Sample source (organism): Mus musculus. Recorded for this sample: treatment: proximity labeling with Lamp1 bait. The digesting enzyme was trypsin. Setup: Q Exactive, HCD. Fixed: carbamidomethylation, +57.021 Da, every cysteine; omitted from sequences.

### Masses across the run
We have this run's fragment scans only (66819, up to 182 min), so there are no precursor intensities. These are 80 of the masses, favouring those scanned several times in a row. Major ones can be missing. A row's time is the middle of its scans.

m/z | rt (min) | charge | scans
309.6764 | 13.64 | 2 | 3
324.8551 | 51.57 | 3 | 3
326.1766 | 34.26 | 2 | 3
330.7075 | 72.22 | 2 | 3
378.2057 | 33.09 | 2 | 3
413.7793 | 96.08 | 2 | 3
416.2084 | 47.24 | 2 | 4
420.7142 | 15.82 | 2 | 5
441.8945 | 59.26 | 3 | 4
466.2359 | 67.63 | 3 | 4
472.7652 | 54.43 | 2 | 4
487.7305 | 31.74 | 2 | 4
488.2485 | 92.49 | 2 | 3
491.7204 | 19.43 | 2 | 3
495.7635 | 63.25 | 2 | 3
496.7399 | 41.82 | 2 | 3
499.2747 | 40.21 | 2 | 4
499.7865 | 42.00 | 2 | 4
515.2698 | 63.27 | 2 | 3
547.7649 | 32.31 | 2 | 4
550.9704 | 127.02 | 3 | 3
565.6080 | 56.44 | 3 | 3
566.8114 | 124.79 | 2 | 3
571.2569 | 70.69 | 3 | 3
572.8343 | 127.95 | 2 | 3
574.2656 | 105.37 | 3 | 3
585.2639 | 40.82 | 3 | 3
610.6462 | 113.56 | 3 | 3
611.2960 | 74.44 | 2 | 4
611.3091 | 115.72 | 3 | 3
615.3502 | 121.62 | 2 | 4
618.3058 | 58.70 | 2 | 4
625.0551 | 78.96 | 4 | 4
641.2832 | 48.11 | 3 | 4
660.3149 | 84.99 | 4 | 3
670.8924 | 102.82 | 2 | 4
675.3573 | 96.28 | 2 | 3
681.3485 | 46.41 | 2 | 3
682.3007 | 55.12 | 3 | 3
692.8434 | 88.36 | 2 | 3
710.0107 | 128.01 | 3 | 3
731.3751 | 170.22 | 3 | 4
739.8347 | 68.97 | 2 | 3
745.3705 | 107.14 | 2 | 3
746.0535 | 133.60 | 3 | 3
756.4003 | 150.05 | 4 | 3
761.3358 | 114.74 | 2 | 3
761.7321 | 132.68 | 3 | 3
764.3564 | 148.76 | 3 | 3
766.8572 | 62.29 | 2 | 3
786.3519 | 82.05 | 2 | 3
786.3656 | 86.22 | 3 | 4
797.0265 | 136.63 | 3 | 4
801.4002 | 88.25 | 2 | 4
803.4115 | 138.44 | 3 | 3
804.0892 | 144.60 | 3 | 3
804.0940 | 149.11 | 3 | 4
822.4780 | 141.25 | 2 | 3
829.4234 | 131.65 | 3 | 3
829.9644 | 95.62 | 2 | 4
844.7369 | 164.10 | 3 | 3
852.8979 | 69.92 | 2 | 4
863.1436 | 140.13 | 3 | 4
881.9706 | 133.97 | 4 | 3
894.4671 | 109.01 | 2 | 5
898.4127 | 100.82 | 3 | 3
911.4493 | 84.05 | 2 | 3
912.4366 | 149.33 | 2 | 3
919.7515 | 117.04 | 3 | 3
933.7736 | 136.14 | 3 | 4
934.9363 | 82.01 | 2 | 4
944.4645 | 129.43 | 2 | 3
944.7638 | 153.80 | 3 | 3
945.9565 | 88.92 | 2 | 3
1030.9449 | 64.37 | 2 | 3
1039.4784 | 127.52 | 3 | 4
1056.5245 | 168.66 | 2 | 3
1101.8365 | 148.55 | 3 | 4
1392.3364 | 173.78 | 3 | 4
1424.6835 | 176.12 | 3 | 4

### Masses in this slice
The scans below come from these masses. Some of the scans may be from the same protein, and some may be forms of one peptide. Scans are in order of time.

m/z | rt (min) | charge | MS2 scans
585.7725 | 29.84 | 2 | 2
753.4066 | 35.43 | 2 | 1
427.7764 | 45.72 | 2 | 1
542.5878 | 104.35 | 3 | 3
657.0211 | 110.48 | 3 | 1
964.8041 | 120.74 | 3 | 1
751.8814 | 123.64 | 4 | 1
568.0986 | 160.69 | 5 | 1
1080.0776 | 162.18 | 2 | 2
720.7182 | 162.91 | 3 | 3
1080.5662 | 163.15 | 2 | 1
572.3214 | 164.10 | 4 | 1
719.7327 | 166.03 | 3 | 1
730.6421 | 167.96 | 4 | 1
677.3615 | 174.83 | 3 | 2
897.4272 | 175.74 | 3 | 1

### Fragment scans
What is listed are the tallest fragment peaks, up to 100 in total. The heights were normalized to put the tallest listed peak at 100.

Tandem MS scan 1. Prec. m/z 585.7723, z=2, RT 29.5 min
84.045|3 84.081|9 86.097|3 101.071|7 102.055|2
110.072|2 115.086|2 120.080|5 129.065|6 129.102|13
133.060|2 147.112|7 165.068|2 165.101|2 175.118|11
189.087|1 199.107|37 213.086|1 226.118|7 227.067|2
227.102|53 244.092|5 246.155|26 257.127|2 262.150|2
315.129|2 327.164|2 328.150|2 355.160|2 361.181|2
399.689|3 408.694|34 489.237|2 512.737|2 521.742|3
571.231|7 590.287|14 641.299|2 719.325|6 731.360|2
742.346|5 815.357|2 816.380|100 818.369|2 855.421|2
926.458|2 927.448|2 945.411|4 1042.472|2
Assignment: GAPEPETQDAR, probability 99%
Source protein: NAD-dependent protein deacylase sirtuin-5, mitochondrial (Sirt5, Q8K2C6)
Peak identities: 816.380 [y7] | 227.102 [internal PE] | 199.107 [internal PE-CO] | 408.694 [y7^2+] | 246.155 [y2] | 590.287 [y5] | 175.118 [y1] | 101.071 [a2] | 226.118 [b3] | 571.231 [internal PETQD] | 719.325 [y6] | 129.065 [b2] | 244.092 [internal QD] | 84.045 [immonium E-H2O] | 521.742 [y9^2+] | 399.689 [y7-H2O^2+] | 315.129 [internal QDA] | 361.181 [y3] | 1042.472 [y9] | 355.160 [b4] | 512.737 [y9-H2O^2+] | 489.237 [y4] | 102.055 [immonium E] | 327.164 [a4] | 328.150 [internal PET]

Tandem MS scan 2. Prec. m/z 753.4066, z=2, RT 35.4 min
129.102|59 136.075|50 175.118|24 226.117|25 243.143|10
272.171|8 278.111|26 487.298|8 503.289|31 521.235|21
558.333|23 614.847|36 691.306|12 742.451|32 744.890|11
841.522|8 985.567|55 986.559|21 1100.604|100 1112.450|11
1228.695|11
Assignment: YNKDGSVAIASKPR, probability 99%
Source protein: Succinyl-CoA:3-ketoacid coenzyme A transferase 1, mitochondrial (Oxct1, Q9D0K2)
Peak identities: 1100.604 [y11] | 985.567 [y10] | 136.075 [immonium Y] | 614.847 [y12^2+] | 742.451 [y7] | 278.111 [b2] | 175.118 [y1] | 558.333 [y5] | 521.235 [b4] | 1228.695 [y12] | 744.890 [precursor-NH3^2+] | 243.143 [internal NK] | 841.522 [y8] | 272.171 [y2] | 487.298 [y4]

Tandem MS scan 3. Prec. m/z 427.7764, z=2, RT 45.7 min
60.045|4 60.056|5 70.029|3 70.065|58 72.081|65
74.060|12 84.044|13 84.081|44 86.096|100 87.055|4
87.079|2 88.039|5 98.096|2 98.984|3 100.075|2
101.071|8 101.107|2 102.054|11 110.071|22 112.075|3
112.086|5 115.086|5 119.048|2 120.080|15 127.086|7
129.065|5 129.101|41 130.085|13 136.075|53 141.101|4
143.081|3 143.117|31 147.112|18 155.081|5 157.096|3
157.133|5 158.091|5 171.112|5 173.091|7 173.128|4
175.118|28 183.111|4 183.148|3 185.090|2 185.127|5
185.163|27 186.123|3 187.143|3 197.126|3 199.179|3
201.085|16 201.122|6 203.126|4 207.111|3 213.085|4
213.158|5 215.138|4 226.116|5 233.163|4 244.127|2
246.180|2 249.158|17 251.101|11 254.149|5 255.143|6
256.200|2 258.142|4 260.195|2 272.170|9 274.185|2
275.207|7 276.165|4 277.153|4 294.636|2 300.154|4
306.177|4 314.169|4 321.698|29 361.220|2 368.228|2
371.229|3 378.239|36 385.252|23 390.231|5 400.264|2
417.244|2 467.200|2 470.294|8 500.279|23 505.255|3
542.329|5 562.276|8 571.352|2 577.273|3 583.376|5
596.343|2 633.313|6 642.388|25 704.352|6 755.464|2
Assignment: VKEILPR, probability 75%
Source protein: Schlafen family member 1 (Slfn1, Q9Z0I7), if the peptide is right
Peak identities: 86.096 [immonium L/I] | 72.081 [immonium V] | 70.065 [immonium P] | 84.081 [immonium K-NH3] | 378.239 [y6^2+] | 175.118 [y1] | 385.252 [y3] | 84.044 [immonium E-H2O] | 102.054 [immonium E] | 272.170 [y2] | 470.294 [b4] | 255.143 [y2-NH3] | 112.086 [immonium R-NH3] | 158.091 [y1-NH3] | 583.376 [b5] | 371.229 [internal KEI] | 755.464 [y6] | 101.107 [immonium K] | 368.228 [y3-NH3]
Likely co-fragmented peptide: YLAEVAAGDDKK, 3+, precursor 427.22. Ions: 147.112 [y1] | 275.207 [y2] | 277.153 [b2] | 390.231 [y3] | 505.255 [y4] | 562.276 [y5] | 633.313 [y6] | 704.352 [y7]

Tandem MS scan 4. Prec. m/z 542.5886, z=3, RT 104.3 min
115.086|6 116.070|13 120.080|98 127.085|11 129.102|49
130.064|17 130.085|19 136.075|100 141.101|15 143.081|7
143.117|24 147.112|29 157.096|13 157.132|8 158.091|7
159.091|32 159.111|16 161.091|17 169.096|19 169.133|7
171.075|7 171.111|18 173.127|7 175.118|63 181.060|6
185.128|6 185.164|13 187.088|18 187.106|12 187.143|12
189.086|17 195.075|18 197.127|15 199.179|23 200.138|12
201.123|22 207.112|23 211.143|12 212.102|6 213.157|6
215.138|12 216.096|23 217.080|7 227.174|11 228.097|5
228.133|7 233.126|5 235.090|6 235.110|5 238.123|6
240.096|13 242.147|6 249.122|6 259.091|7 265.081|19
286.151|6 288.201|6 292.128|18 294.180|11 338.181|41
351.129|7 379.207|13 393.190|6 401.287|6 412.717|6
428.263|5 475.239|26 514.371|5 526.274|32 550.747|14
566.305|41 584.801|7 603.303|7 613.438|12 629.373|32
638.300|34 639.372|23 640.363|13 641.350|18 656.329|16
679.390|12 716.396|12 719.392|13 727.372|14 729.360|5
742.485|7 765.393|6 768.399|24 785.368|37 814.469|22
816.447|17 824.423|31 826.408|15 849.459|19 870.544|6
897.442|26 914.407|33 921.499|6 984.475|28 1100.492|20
Assignment: NPSQVWEFYHYR, probability 99%
Source protein: NAD-dependent protein deacylase sirtuin-5, mitochondrial (Sirt5, Q8K2C6)
Peak identities: 136.075 [immonium Y] | 120.080 [immonium F] | 175.118 [y1] | 338.181 [y2] | 785.368 [y5] | 638.300 [y4] | 914.407 [y6] | 159.091 [immonium W] | 475.239 [y3] | 1100.492 [y7] | 195.075 [b2-NH3] | 550.747 [y7^2+] | 158.091 [y1-NH3] | 212.102 [b2] | 238.123 [y3^2+] | 393.190 [y5^2+]

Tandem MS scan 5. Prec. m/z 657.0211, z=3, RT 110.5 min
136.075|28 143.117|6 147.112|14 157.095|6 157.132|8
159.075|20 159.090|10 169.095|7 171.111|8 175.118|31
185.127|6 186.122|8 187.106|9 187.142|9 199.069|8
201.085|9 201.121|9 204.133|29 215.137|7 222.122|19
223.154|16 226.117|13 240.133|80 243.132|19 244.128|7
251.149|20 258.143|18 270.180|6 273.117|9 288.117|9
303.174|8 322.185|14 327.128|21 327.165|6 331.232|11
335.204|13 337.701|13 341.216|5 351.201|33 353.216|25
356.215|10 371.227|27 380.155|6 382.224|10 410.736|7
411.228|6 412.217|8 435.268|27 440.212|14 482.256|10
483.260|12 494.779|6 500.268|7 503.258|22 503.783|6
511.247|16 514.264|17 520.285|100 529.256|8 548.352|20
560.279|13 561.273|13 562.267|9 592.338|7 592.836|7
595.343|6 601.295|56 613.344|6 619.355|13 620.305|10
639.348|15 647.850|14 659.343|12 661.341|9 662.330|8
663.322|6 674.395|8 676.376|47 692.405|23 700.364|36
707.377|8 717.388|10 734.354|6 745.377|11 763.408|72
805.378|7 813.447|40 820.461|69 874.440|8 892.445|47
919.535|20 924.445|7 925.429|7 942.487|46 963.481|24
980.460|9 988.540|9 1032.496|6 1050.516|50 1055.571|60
Assignment: HIAIISGAGVSAESGVPTFR, probability 99%
Source protein: NAD-dependent protein deacylase sirtuin-5, mitochondrial (Sirt5, Q8K2C6)
Peak identities: 520.285 [y4] | 240.133 [internal ISG-H2O] | 763.408 [y7] | 820.461 [b9] | 1050.516 [y10] | 676.376 [y6] | 892.445 [y8] | 175.118 [y1] | 435.268 [b4] | 371.227 [internal IISG] | 963.481 [y9] | 692.405 [b7] | 503.258 [y4-NH3] | 548.352 [b5] | 159.075 [internal SA] | 251.149 [b2] | 919.535 [b10] | 258.143 [internal ISG] | 223.154 [a2] | 322.185 [b3] | 226.117 [internal GVS-H2O] | 337.701 [b7-H2O^2+] | 619.355 [y5] | 659.343 [y6-NH3] | 382.224 [b8^2+] | 187.106 [internal VS] | 201.085 [internal AE] | 988.540 [b11-H2O] | 201.121 [internal IS] | 273.117 [internal SGAG] | 288.117 [internal SAE] | 874.440 [y8-H2O] | 674.395 [b7-H2O] | 157.132 [internal IA-CO] | 244.128 [internal GVS] | 169.095 [internal VS-H2O] | 410.736 [b9^2+] | 1032.496 [y10-H2O] | 503.783 [b11^2+] | 185.127 [internal IA] | 494.779 [b11-H2O^2+] | 157.095 [internal GV]

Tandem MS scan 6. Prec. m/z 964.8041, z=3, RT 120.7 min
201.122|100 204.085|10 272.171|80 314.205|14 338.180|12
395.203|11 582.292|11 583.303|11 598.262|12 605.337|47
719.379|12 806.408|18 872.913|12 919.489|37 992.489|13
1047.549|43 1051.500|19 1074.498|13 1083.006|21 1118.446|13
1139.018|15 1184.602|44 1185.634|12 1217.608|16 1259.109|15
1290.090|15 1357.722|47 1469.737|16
Assignment: SLLSAQQYQEM[Oxidation]EGNLHQLSNPLGYR, probability 99%
Source protein: Prickle-like protein 2 (Prickle2, Q80Y24)
Peak identities: 201.122 [b2] | 605.337 [y5] | 1184.602 [y10] | 1047.549 [y9] | 919.489 [y8] | 1083.006 [y18^2+] | 806.408 [y7] | 1290.090 [y22^2+] | 314.205 [b3] | 1074.498 [y18-NH3^2+] | 719.379 [y6] | 338.180 [y2] | 872.913 [y15^2+] | 395.203 [y3] | 583.303 [b6-NH3]

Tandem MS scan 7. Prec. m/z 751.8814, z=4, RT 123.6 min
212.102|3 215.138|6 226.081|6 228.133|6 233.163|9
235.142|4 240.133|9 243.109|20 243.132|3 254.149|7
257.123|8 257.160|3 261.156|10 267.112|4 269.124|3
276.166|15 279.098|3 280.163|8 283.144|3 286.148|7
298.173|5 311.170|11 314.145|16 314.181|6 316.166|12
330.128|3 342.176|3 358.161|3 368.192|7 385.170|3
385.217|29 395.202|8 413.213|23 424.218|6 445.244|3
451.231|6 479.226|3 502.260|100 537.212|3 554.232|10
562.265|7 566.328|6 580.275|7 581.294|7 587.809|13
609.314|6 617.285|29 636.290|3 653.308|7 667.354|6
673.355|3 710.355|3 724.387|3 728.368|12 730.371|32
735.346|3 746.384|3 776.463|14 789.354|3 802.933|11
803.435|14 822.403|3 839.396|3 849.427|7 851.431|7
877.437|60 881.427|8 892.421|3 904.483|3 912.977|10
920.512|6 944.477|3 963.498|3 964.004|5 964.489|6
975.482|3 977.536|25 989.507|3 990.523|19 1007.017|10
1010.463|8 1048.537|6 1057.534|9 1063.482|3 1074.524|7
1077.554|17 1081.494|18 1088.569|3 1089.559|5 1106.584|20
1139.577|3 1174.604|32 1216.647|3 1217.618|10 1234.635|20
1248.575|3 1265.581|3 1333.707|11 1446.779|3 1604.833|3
Assignment: AGGAGVPAFYTSTGYGTLVQEGGSPIK[Methyl]YNK, probability 90%
Source protein: Succinyl-CoA:3-ketoacid coenzyme A transferase 1, mitochondrial (Oxct1, Q9D0K2)
Peak identities: 385.217 [a6] | 977.536 [y9] | 413.213 [b6] | 1234.635 [y11] | 243.109 [internal GGAG] | 1106.584 [y10] | 314.145 [b5] | 776.463 [y6] | 803.435 [y15^2+ M+1] | 728.368 [b9] | 316.166 [internal PAF] | 1333.707 [y12] | 802.933 [y15^2+] | 912.977 [y17^2+] | 1217.618 [y11-NH3] | 1007.017 [y19^2+] | 261.156 [y2] | 1057.534 [y20^2+] | 257.123 [b4] | 280.163 [internal SPI-H2O] | 395.202 [b6-H2O] | 286.148 [a5] | 254.149 [internal GVP] | 580.275 [internal PAFYT] | 581.294 [b8] | 920.512 [y8] | 609.314 [y11-NH3^2+] | 1048.537 [y20-H2O^2+] | 566.328 [y4] | 228.133 [internal AGV] | 667.354 [y12^2+] | 424.218 [y3] | 1089.559 [y10-NH3] | 964.004 [y18^2+ M+1] | 298.173 [internal SPI] | 963.498 [y18^2+] | 1446.779 [y13] | 710.355 [b9-H2O] | 445.244 [y12^3+] | 1604.833 [y15] | 479.226 [internal PAFY] | 1088.569 [y10-H2O] | 1216.647 [y11-H2O]

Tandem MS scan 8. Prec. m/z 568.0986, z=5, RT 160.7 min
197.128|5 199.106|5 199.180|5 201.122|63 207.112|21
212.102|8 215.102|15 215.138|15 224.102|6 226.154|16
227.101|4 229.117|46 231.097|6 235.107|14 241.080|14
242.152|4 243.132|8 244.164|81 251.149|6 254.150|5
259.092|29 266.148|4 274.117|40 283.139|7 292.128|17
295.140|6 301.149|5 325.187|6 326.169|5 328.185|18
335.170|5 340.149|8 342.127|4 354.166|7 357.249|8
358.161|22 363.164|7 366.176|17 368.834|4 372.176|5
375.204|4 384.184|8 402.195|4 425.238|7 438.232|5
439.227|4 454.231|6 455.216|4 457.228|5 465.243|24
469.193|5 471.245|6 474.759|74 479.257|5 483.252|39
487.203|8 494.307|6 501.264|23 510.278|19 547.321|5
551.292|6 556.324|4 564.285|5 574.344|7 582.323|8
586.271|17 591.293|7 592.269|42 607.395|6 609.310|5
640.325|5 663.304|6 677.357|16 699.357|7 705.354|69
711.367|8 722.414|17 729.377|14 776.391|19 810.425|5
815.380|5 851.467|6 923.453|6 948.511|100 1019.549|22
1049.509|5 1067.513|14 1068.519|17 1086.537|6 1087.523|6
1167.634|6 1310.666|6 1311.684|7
Assignment: AAGTTVVEVEEIVDIGSFAPEDIHIPK, probability 99%
Source protein: Succinyl-CoA:3-ketoacid coenzyme A transferase 1, mitochondrial (Oxct1, Q9D0K2)
Peak identities: 948.511 [y8] | 244.164 [y2] | 474.759 [y8^2+] | 705.354 [internal PEDIHI] | 592.269 [internal PEDIH] | 274.117 [internal GSF-H2O] | 483.252 [b6-H2O] | 501.264 [b6] | 358.161 [internal EVE] | 1019.549 [y9] | 510.278 [y9^2+] | 328.185 [internal VVE] | 366.176 [internal DIH] | 1068.519 [b11-H2O] | 722.414 [y6] | 292.128 [internal GSF] | 226.154 [y2-H2O] | 729.377 [b8] | 711.367 [b8-H2O] | 487.203 [internal EVEE] | 582.323 [b7-H2O] | 340.149 [internal EVE-H2O] | 384.184 [b5-H2O] | 357.249 [y3] | 363.164 [internal GSFA] | 354.166 [internal EEI-H2O] | 283.139 [b4-H2O] | 1310.666 [y12] | 607.395 [y5] | 494.307 [y4] | 851.467 [y7] | 1086.537 [b11] | 471.245 [internal VEEI] | 457.228 [internal VEVE] | 372.176 [internal EEI] | 810.425 [b9-H2O] | 301.149 [b4] | 479.257 [internal DIHI] | 342.127 [internal PED] | 402.195 [b5]

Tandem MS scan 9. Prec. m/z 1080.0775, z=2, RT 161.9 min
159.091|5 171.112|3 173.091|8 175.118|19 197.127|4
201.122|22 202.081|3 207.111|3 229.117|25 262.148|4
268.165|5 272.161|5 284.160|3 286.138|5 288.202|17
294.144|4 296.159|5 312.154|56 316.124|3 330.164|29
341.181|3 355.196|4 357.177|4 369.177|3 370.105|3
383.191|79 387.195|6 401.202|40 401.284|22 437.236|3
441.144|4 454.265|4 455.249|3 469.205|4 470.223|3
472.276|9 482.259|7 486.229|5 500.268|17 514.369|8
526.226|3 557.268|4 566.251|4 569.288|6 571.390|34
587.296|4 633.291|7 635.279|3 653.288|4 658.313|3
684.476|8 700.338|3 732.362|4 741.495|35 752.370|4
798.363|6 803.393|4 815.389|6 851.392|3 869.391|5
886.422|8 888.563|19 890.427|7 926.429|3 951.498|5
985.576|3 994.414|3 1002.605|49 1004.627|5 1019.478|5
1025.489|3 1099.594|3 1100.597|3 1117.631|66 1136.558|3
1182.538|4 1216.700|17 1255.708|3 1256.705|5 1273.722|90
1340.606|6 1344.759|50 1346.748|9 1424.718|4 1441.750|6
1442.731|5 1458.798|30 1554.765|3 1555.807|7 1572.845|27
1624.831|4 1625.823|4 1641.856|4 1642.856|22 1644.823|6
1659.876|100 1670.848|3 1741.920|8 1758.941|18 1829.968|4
Assignment: DLTAVSNNAGVDNFGLGLLLR, probability 99%
Source protein: Succinyl-CoA:3-ketoacid coenzyme A transferase 1, mitochondrial (Oxct1, Q9D0K2)
Peak identities: 1659.876 [y16] | 1273.722 [y12] | 383.191 [b4-H2O] | 1117.631 [y10] | 312.154 [b3-H2O] | 1344.759 [y13] | 1002.605 [y9] | 401.202 [b4] | 741.495 [y7] | 571.390 [y5] | 1458.798 [y14] | 330.164 [b3] | 1572.845 [y15] | 229.117 [b2] | 201.122 [a2] | 1642.856 [y16-NH3] | 401.284 [y3] | 175.118 [y1] | 888.563 [y8] | 1758.941 [y17] | 1216.700 [y11] | 288.202 [y2] | 500.268 [b5] | 472.276 [a5] | 173.091 [internal TA] | 684.476 [y6] | 886.422 [b9] | 1741.920 [y17-NH3] | 514.369 [y4] | 482.259 [b5-H2O] | 1555.807 [y15-NH3] | 798.363 [b8-NH3] | 815.389 [b8] | 569.288 [b6-H2O] | 869.391 [b9-NH3] | 1256.705 [y12-NH3] | 272.161 [internal TAV] | 1829.968 [y18] | 587.296 [b6] | 1641.856 [y16-H2O] | 985.576 [y9-NH3] | 202.081 [internal SN] | 171.112 [internal AV] | 316.124 [internal SNN] | 1255.708 [y12-H2O] | 1100.597 [y10-NH3] | 1025.489 [b11-NH3]

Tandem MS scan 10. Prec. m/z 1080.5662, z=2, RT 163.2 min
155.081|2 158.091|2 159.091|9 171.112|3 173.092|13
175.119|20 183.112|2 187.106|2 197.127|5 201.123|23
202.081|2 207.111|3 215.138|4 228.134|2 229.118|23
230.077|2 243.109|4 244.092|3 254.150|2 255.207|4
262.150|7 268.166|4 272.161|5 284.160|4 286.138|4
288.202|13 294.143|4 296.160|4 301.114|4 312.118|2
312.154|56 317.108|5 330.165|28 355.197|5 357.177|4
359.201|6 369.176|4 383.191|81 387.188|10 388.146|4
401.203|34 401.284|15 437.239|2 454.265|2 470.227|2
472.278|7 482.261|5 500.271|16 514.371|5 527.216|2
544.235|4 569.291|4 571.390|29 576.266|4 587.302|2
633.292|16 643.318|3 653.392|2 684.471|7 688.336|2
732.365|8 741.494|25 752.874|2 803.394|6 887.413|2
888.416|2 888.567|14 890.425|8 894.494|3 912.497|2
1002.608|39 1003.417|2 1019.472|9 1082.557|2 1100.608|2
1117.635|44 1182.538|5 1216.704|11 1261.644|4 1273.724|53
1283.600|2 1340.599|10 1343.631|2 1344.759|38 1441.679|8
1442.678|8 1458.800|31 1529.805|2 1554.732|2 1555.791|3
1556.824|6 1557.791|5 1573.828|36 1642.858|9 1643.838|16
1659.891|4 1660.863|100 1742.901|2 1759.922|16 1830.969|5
Relative to scan 9, this peptide measures about 0.98 Da heavier. The peaks in common include scan 9's y7, y8, y9, y10, y11, y12, y13 and y14. Shifted by that mass: scan 9's b9 to 887.413, y15 to 1573.828, y16 to 1660.863, y17 to 1759.922, y18 to 1830.969.
Assignment: DLTAVSN[Deamidated]NAGVDNFGLGLLLR, probability 95%
Source protein: Succinyl-CoA:3-ketoacid coenzyme A transferase 1, mitochondrial (Oxct1, Q9D0K2)
Peak identities: 1660.863 [y16] | 383.191 [b4-H2O] | 312.154 [b3-H2O] | 1273.724 [y12] | 1117.635 [y10] | 1002.608 [y9] | 1344.759 [y13] | 1573.828 [y15] | 401.203 [b4] | 1458.800 [y14] | 571.390 [y5] | 330.165 [b3] | 741.494 [y7] | 201.123 [a2] | 229.118 [b2] | 175.119 [y1] | 1643.838 [y16-NH3] | 500.271 [b5] | 1759.922 [y17] | 401.284 [y3] | 888.567 [y8] | 288.202 [y2] | 173.092 [internal TA] | 1216.704 [y11] | 1642.858 [y16-H2O] | 684.471 [y6] | 472.278 [a5] | 482.261 [b5-H2O] | 514.371 [y4] | 317.108 [internal SN[Deamidated]N] | 197.127 [internal LT-H2O] | 1830.969 [y18] | 272.161 [internal TAV] | 215.138 [internal LT] | 569.291 [b6-H2O] | 301.114 [internal N[Deamidated]NA] | 388.146 [internal SN[Deamidated]NA] | 243.109 [internal NAG] | 171.112 [internal AV] | 254.150 [internal TAV-H2O] | 228.134 [internal AGV] | 1742.901 [y17-NH3] | 1100.608 [y10-NH3] | 888.416 [b9 M+1] | 187.106 [internal VS] | 587.302 [b6] | 230.077 [internal N[Deamidated]N] | 155.081 [internal TA-H2O] | 887.413 [b9] | 202.081 [internal N[Deamidated]N-CO] | 158.091 [y1-NH3]

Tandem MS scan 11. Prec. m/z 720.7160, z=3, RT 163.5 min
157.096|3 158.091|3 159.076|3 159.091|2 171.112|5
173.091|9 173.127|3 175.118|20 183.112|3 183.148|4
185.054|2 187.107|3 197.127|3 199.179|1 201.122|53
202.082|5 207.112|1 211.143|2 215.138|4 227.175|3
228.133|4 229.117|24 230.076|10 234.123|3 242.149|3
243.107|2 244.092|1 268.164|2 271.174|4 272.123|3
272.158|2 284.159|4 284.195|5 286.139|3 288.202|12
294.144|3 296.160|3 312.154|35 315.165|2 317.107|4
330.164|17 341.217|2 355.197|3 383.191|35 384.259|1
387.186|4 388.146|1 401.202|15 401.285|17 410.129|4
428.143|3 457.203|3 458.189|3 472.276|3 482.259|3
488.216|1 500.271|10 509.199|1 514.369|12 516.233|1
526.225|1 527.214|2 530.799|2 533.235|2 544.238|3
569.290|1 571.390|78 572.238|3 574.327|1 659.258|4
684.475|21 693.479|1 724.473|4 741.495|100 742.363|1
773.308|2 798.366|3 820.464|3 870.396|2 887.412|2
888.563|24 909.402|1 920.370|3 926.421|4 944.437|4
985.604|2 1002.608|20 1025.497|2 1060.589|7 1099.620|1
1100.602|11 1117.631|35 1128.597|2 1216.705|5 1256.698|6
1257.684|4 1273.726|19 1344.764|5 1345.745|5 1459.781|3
The same neutral mass as scan 10, in a different charge state and at about the same time. A modification may sit on another residue here, which would move the fragments between the two sites. Shared peaks include scan 10's y6, y7, y8, y9, y10, y11, y12 and y13.
Assignment: DLTAVSNN[Deamidated]AGVDNFGLGLLLR, probability 55% / DLTAVSN[Deamidated]NAGVDNFGLGLLLR, probability 40%
Too few site-determining ions to place the modification firmly.
Source protein: Succinyl-CoA:3-ketoacid coenzyme A transferase 1, mitochondrial (Oxct1, Q9D0K2)
Peak identities (top candidate): 741.495 [y7] | 571.390 [y5] | 201.122 [a2] | 1117.631 [y10] | 312.154 [b3-H2O] | 383.191 [b4-H2O] | 888.563 [y8] | 229.117 [b2] | 684.475 [y6] | 1002.608 [y9] | 175.118 [y1] | 1273.726 [y12] | 330.164 [b3] | 401.285 [y3] | 401.202 [b4] | 288.202 [y2] | 514.369 [y4] | 1100.602 [y10-NH3] | 500.271 [b5] | 230.076 [internal NN[Deamidated]] | 173.091 [internal TA] | 1256.698 [y12-NH3] | 171.112 [internal AV] | 1216.705 [y11] | 1344.764 [y13] | 202.082 [internal SN] | 284.195 [internal LGL] | 317.107 [internal SNN[Deamidated]] | 926.421 [b10-H2O] | 271.174 [y2-NH3] | 215.138 [internal LT] | 724.473 [y7-NH3] | 944.437 [b10] | 228.133 [internal AGV] | 482.259 [b5-H2O] | 197.127 [internal LT-H2O] | 187.107 [internal VS] | 1459.781 [y14] | 227.175 [internal LL] | 272.123 [internal GVD] | 472.276 [a5] | 798.366 [b8-H2O] | 157.096 [internal GV] | 158.091 [y1-NH3] | 887.412 [b9] | 1025.497 [b11-H2O] | 341.217 [internal GLGL] | 272.158 [internal TAV] | 569.290 [b6-H2O] | 199.179 [internal LL-CO] | 1099.620 [y10-H2O] | 244.092 [internal N[Deamidated]AG] | 384.259 [y3-NH3] | 388.146 [internal SNN[Deamidated]A]

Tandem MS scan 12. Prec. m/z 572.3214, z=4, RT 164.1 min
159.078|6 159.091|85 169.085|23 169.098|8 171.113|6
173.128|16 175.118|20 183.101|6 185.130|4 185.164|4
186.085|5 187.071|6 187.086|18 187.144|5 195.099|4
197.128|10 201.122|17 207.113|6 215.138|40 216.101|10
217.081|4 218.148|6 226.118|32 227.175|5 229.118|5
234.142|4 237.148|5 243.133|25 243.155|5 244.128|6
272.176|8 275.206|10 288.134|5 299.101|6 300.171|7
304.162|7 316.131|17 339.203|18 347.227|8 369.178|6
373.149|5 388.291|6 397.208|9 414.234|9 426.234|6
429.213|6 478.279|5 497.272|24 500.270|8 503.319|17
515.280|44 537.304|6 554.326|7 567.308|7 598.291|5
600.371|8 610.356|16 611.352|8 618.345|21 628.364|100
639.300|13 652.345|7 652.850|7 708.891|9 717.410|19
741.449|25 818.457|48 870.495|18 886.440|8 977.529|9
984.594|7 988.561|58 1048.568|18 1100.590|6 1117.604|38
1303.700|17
Assignment: KN[Deamidated]GLTLIELWEGLTVDDIKK, probability 95%
Source protein: Succinyl-CoA:3-ketoacid coenzyme A transferase 1, mitochondrial (Oxct1, Q9D0K2)
Peak identities: 628.364 [b6] | 159.091 [immonium W] | 988.561 [y9] | 818.457 [y7] | 515.280 [b5] | 215.138 [internal LT] | 1117.604 [y10] | 226.118 [b2-H2O] | 243.133 [internal IE] | 741.449 [b7] | 497.272 [b5-H2O] | 618.345 [y5] | 717.410 [y6] | 870.495 [b8] | 1303.700 [y11] | 503.319 [y4] | 201.122 [internal TV] | 173.128 [internal TV-CO] | 610.356 [b6-H2O] | 275.206 [y2] | 197.128 [internal LT-H2O] | 414.234 [b4] | 397.208 [b4-NH3] | 708.891 [y12^2+] | 600.371 [a6] | 272.176 [internal LW-CO] | 652.850 [y11^2+ M+1] | 652.345 [y11^2+] | 300.171 [internal LW] | 171.113 [internal GL] | 429.213 [internal ELW] | 388.291 [y3] | 244.128 [b2] | 187.071 [internal EG] | 1100.590 [y10-NH3] | 227.175 [internal LI] | 229.118 [internal DI] | 243.155 [y4-H2O^2+] | 187.144 [internal LT-CO] | 373.149 [internal WEG]

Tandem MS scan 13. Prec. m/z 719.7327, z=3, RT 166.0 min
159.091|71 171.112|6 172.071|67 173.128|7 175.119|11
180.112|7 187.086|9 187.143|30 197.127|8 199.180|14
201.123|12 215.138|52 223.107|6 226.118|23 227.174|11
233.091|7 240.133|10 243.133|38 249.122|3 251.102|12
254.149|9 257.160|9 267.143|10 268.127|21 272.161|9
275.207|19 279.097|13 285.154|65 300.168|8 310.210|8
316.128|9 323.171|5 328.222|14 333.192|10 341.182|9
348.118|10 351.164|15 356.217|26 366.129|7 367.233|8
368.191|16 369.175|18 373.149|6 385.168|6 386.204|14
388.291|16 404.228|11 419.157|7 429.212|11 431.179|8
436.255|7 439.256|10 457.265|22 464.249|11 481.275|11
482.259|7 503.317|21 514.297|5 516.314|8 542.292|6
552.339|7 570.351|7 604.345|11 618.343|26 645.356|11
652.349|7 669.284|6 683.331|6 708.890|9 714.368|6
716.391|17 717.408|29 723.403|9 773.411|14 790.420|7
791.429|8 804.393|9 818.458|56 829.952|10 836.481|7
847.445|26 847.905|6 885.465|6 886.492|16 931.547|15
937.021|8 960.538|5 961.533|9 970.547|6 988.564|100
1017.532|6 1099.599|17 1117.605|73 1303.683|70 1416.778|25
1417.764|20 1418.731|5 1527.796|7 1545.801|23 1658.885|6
Compared with scan 12, this peptide measures about 129.08 Da lighter. Recurring here: that scan's y5, y6, y7, y9, y10, y11, y11^2+ and y12^2+. Moved by the same mass: scan 12's b4 to 285.154 (b3 here), b5 to 386.204 (b4 here).
Assignment: NGLTLIELWEGLTVDDIKK, probability 99%
Source protein: Succinyl-CoA:3-ketoacid coenzyme A transferase 1, mitochondrial (Oxct1, Q9D0K2)
Peak identities: 988.564 [y9] | 1117.605 [y10] | 159.091 [immonium W] | 1303.683 [y11] | 172.071 [b2] | 285.154 [b3] | 818.458 [y7] | 215.138 [internal LT] | 243.133 [internal IE] | 187.143 [internal LT-CO] | 717.408 [y6] | 356.217 [internal LIE] | 618.343 [y5] | 1416.778 [y12] | 1545.801 [y13] | 457.265 [y8-H2O^2+] | 503.317 [y4] | 268.127 [b3-NH3] | 275.207 [y2] | 369.175 [b4-NH3] | 1099.599 [y10-H2O] | 388.291 [y3] | 368.191 [b4-H2O] | 886.492 [y15^2+] | 931.547 [y8] | 386.204 [b4] | 199.180 [internal LI-CO] | 328.222 [internal LTL] | 773.411 [y13^2+] | 201.123 [internal TV] | 481.275 [b5-H2O] | 227.174 [internal LI] | 429.212 [internal ELW] | 829.952 [y14^2+] | 267.143 [b3-H2O] | 254.149 [internal GLT-H2O] | 316.128 [internal WE] | 708.890 [y12^2+] | 257.160 [a3] | 272.161 [internal GLT] | 723.403 [b7-H2O] | 197.127 [internal LT-H2O] | 300.168 [internal LW] | 937.021 [y16^2+] | 310.210 [internal LTL-H2O] | 431.179 [internal TVDD] | 652.349 [y11^2+] | 173.128 [internal TV-CO] | 1527.796 [y13-H2O] | 836.481 [b8-H2O] | 482.259 [b5-NH3] | 542.292 [internal IELW] | 171.112 [internal GL] | 373.149 [internal WEG] | 970.547 [y9-H2O] | 1658.885 [y14]
Likely co-fragmented peptide: YDSAPATDGSGTALGWTVAWK, 3+, precursor 718.68. Ions: 279.097 [b2] | 333.192 [y2] | 366.129 [b3] | 404.228 [y3] | 604.345 [y5] | 790.420 [y6] | 847.445 [y7]

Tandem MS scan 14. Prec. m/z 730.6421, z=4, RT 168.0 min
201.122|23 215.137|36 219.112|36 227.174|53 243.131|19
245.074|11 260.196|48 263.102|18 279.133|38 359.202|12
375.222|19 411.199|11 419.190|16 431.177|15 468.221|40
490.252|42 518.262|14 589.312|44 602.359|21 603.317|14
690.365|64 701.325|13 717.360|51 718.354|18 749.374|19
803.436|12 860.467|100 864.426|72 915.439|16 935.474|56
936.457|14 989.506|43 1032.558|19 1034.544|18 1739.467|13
Assignment: GVFDVDKKN[Deamidated]GLTLIELWEGLTVDDIK picked at isotope +1, probability 80% / GVFDVDKKNGLTLIELWEGLTVDDIK picked at isotope +2, probability 5%
Deamidation and a 13C precursor both add about 1 Da.
Source protein: Succinyl-CoA:3-ketoacid coenzyme A transferase 1, mitochondrial (Oxct1, Q9D0K2)
Peak identities (top candidate): 860.467 [y8] | 690.365 [y6] | 260.196 [y2] | 589.312 [y5] | 989.506 [y9] | 490.252 [y4] | 375.222 [y3] | 419.190 [b4] | 431.177 [internal TVDD] | 518.262 [b5] | 803.436 [y7]

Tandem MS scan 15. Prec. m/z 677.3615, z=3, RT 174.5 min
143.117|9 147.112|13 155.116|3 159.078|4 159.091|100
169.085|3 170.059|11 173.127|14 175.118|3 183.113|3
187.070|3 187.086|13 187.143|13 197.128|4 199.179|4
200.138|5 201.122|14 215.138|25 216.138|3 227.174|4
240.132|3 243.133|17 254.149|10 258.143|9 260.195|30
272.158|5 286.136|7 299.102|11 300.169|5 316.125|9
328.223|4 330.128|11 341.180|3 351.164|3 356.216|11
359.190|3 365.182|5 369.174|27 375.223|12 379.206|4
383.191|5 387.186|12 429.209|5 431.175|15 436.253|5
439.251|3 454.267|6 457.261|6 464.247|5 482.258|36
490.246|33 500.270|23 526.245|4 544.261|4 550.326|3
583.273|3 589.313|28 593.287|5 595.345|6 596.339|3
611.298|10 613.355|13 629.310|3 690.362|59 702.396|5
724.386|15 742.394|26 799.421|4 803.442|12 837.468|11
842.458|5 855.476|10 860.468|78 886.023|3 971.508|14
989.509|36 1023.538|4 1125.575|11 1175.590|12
Assignment: N[Deamidated]GLTLIELWEGLTVDDIK, probability 99%
Source protein: Succinyl-CoA:3-ketoacid coenzyme A transferase 1, mitochondrial (Oxct1, Q9D0K2)
Peak identities: 159.091 [immonium W] | 860.468 [y8] | 690.362 [y6] | 482.258 [b5-H2O] | 989.509 [y9] | 490.246 [y4] | 260.195 [y2] | 589.313 [y5] | 369.174 [b4-H2O] | 742.394 [b7] | 215.138 [internal LT] | 500.270 [b5] | 243.133 [internal IE] | 431.175 [internal TVDD] | 724.386 [b7-H2O] | 201.122 [internal TV] | 971.508 [y9-H2O] | 173.127 [internal TV-CO] | 187.143 [internal LT-CO] | 613.355 [b6] | 147.112 [y1] | 1175.590 [y10] | 387.186 [b4] | 803.442 [y7] | 375.223 [y3] | 837.468 [b8-H2O] | 356.216 [internal LIE] | 330.128 [internal VDD] | 855.476 [b8] | 254.149 [internal GLT-H2O] | 258.143 [a3] | 316.125 [internal WE] | 286.136 [b3] | 595.345 [b6-H2O] | 457.261 [internal TLIE] | 842.458 [y8-H2O] | 429.209 [internal ELW] | 272.158 [internal GLT] | 300.169 [internal LW] | 197.128 [internal LT-H2O] | 328.223 [internal LTL] | 199.179 [internal LI-CO] | 227.174 [internal LI] | 1023.538 [b9-H2O] | 187.070 [internal EG] | 359.190 [a4] | 183.113 [internal TV-H2O]

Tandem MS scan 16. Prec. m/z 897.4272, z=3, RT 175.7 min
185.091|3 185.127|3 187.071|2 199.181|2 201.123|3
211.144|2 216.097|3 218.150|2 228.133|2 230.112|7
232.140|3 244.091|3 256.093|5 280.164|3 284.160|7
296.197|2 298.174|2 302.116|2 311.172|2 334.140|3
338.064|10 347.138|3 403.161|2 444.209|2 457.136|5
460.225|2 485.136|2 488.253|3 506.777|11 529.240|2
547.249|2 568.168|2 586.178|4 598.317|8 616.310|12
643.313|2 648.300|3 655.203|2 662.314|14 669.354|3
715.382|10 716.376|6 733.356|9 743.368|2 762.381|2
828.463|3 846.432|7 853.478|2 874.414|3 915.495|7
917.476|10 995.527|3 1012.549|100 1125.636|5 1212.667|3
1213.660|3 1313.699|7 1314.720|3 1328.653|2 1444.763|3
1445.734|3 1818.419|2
Assignment: ICLTMARPSSNMADFRKCFAN[Deamidated]AK, probability 45% / ICLTMARPSSNMADFR[Deamidated]KCFANAK, probability 5%
Too few site-determining ions to place the modification firmly.
Source protein: NAD-dependent protein deacylase sirtuin-5, mitochondrial (Sirt5, Q8K2C6), if the peptide is right
Peak identities (top candidate): 616.310 [b11^2+] | 846.432 [b7] | 874.414 [y15^2+] | 488.253 [b4] | 201.123 [y2-NH3] | 995.527 [y8] | 1328.653 [y11] | 218.150 [y2]

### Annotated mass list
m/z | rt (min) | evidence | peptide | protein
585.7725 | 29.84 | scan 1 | GAPEPETQDAR | Sirt5
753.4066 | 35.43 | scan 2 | YNKDGSVAIASKPR | Oxct1
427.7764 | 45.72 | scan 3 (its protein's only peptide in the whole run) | VKEILPR (uncertain) | Slfn1, if the peptide is right (rests on one peptide)
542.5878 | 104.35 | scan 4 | NPSQVWEFYHYR | Sirt5
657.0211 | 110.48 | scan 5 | HIAIISGAGVSAESGVPTFR | Sirt5
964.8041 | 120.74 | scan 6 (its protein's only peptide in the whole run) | SLLSAQQYQEM[Oxidation]EGNLHQLSNPLGYR | Prickle2 (rests on one peptide)
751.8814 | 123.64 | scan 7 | AGGAGVPAFYTSTGYGTLVQEGGSPIK[Methyl]YNK | Oxct1
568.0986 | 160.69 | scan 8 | AAGTTVVEVEEIVDIGSFAPEDIHIPK | Oxct1
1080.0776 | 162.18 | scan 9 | DLTAVSNNAGVDNFGLGLLLR | Oxct1
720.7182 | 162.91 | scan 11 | DLTAVSNN[Deamidated]AGVDNFGLGLLLR (site uncertain) | Oxct1
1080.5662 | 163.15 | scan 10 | DLTAVSN[Deamidated]NAGVDNFGLGLLLR | Oxct1
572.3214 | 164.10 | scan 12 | KN[Deamidated]GLTLIELWEGLTVDDIKK | Oxct1
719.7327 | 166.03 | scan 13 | NGLTLIELWEGLTVDDIKK | Oxct1
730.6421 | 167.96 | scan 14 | GVFDVDKKN[Deamidated]GLTLIELWEGLTVDDIK picked at isotope +1 (uncertain) | Oxct1
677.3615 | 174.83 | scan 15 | N[Deamidated]GLTLIELWEGLTVDDIK | Oxct1
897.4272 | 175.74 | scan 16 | ICLTMARPSSNMADFRKCFAN[Deamidated]AK (only a guess) | Sirt5, if the peptide is right

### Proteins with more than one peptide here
- Scans 1, 4 and 5: 3 peptides of NAD-dependent protein deacylase sirtuin-5, mitochondrial (Sirt5, Q8K2C6). These scans cover residues 52-71, 94-105 and 188-198 of its 310 residues. Scan 16 may belong here too.
- Scans 2, 7, 8, 9, 10, 11, 12, 13, 14 and 15: 8 peptides of Succinyl-CoA:3-ketoacid coenzyme A transferase 1, mitochondrial (Oxct1, Q9D0K2). These scans cover residues 84-104, 147-187, 237-263 and 474-500 of its 520 residues.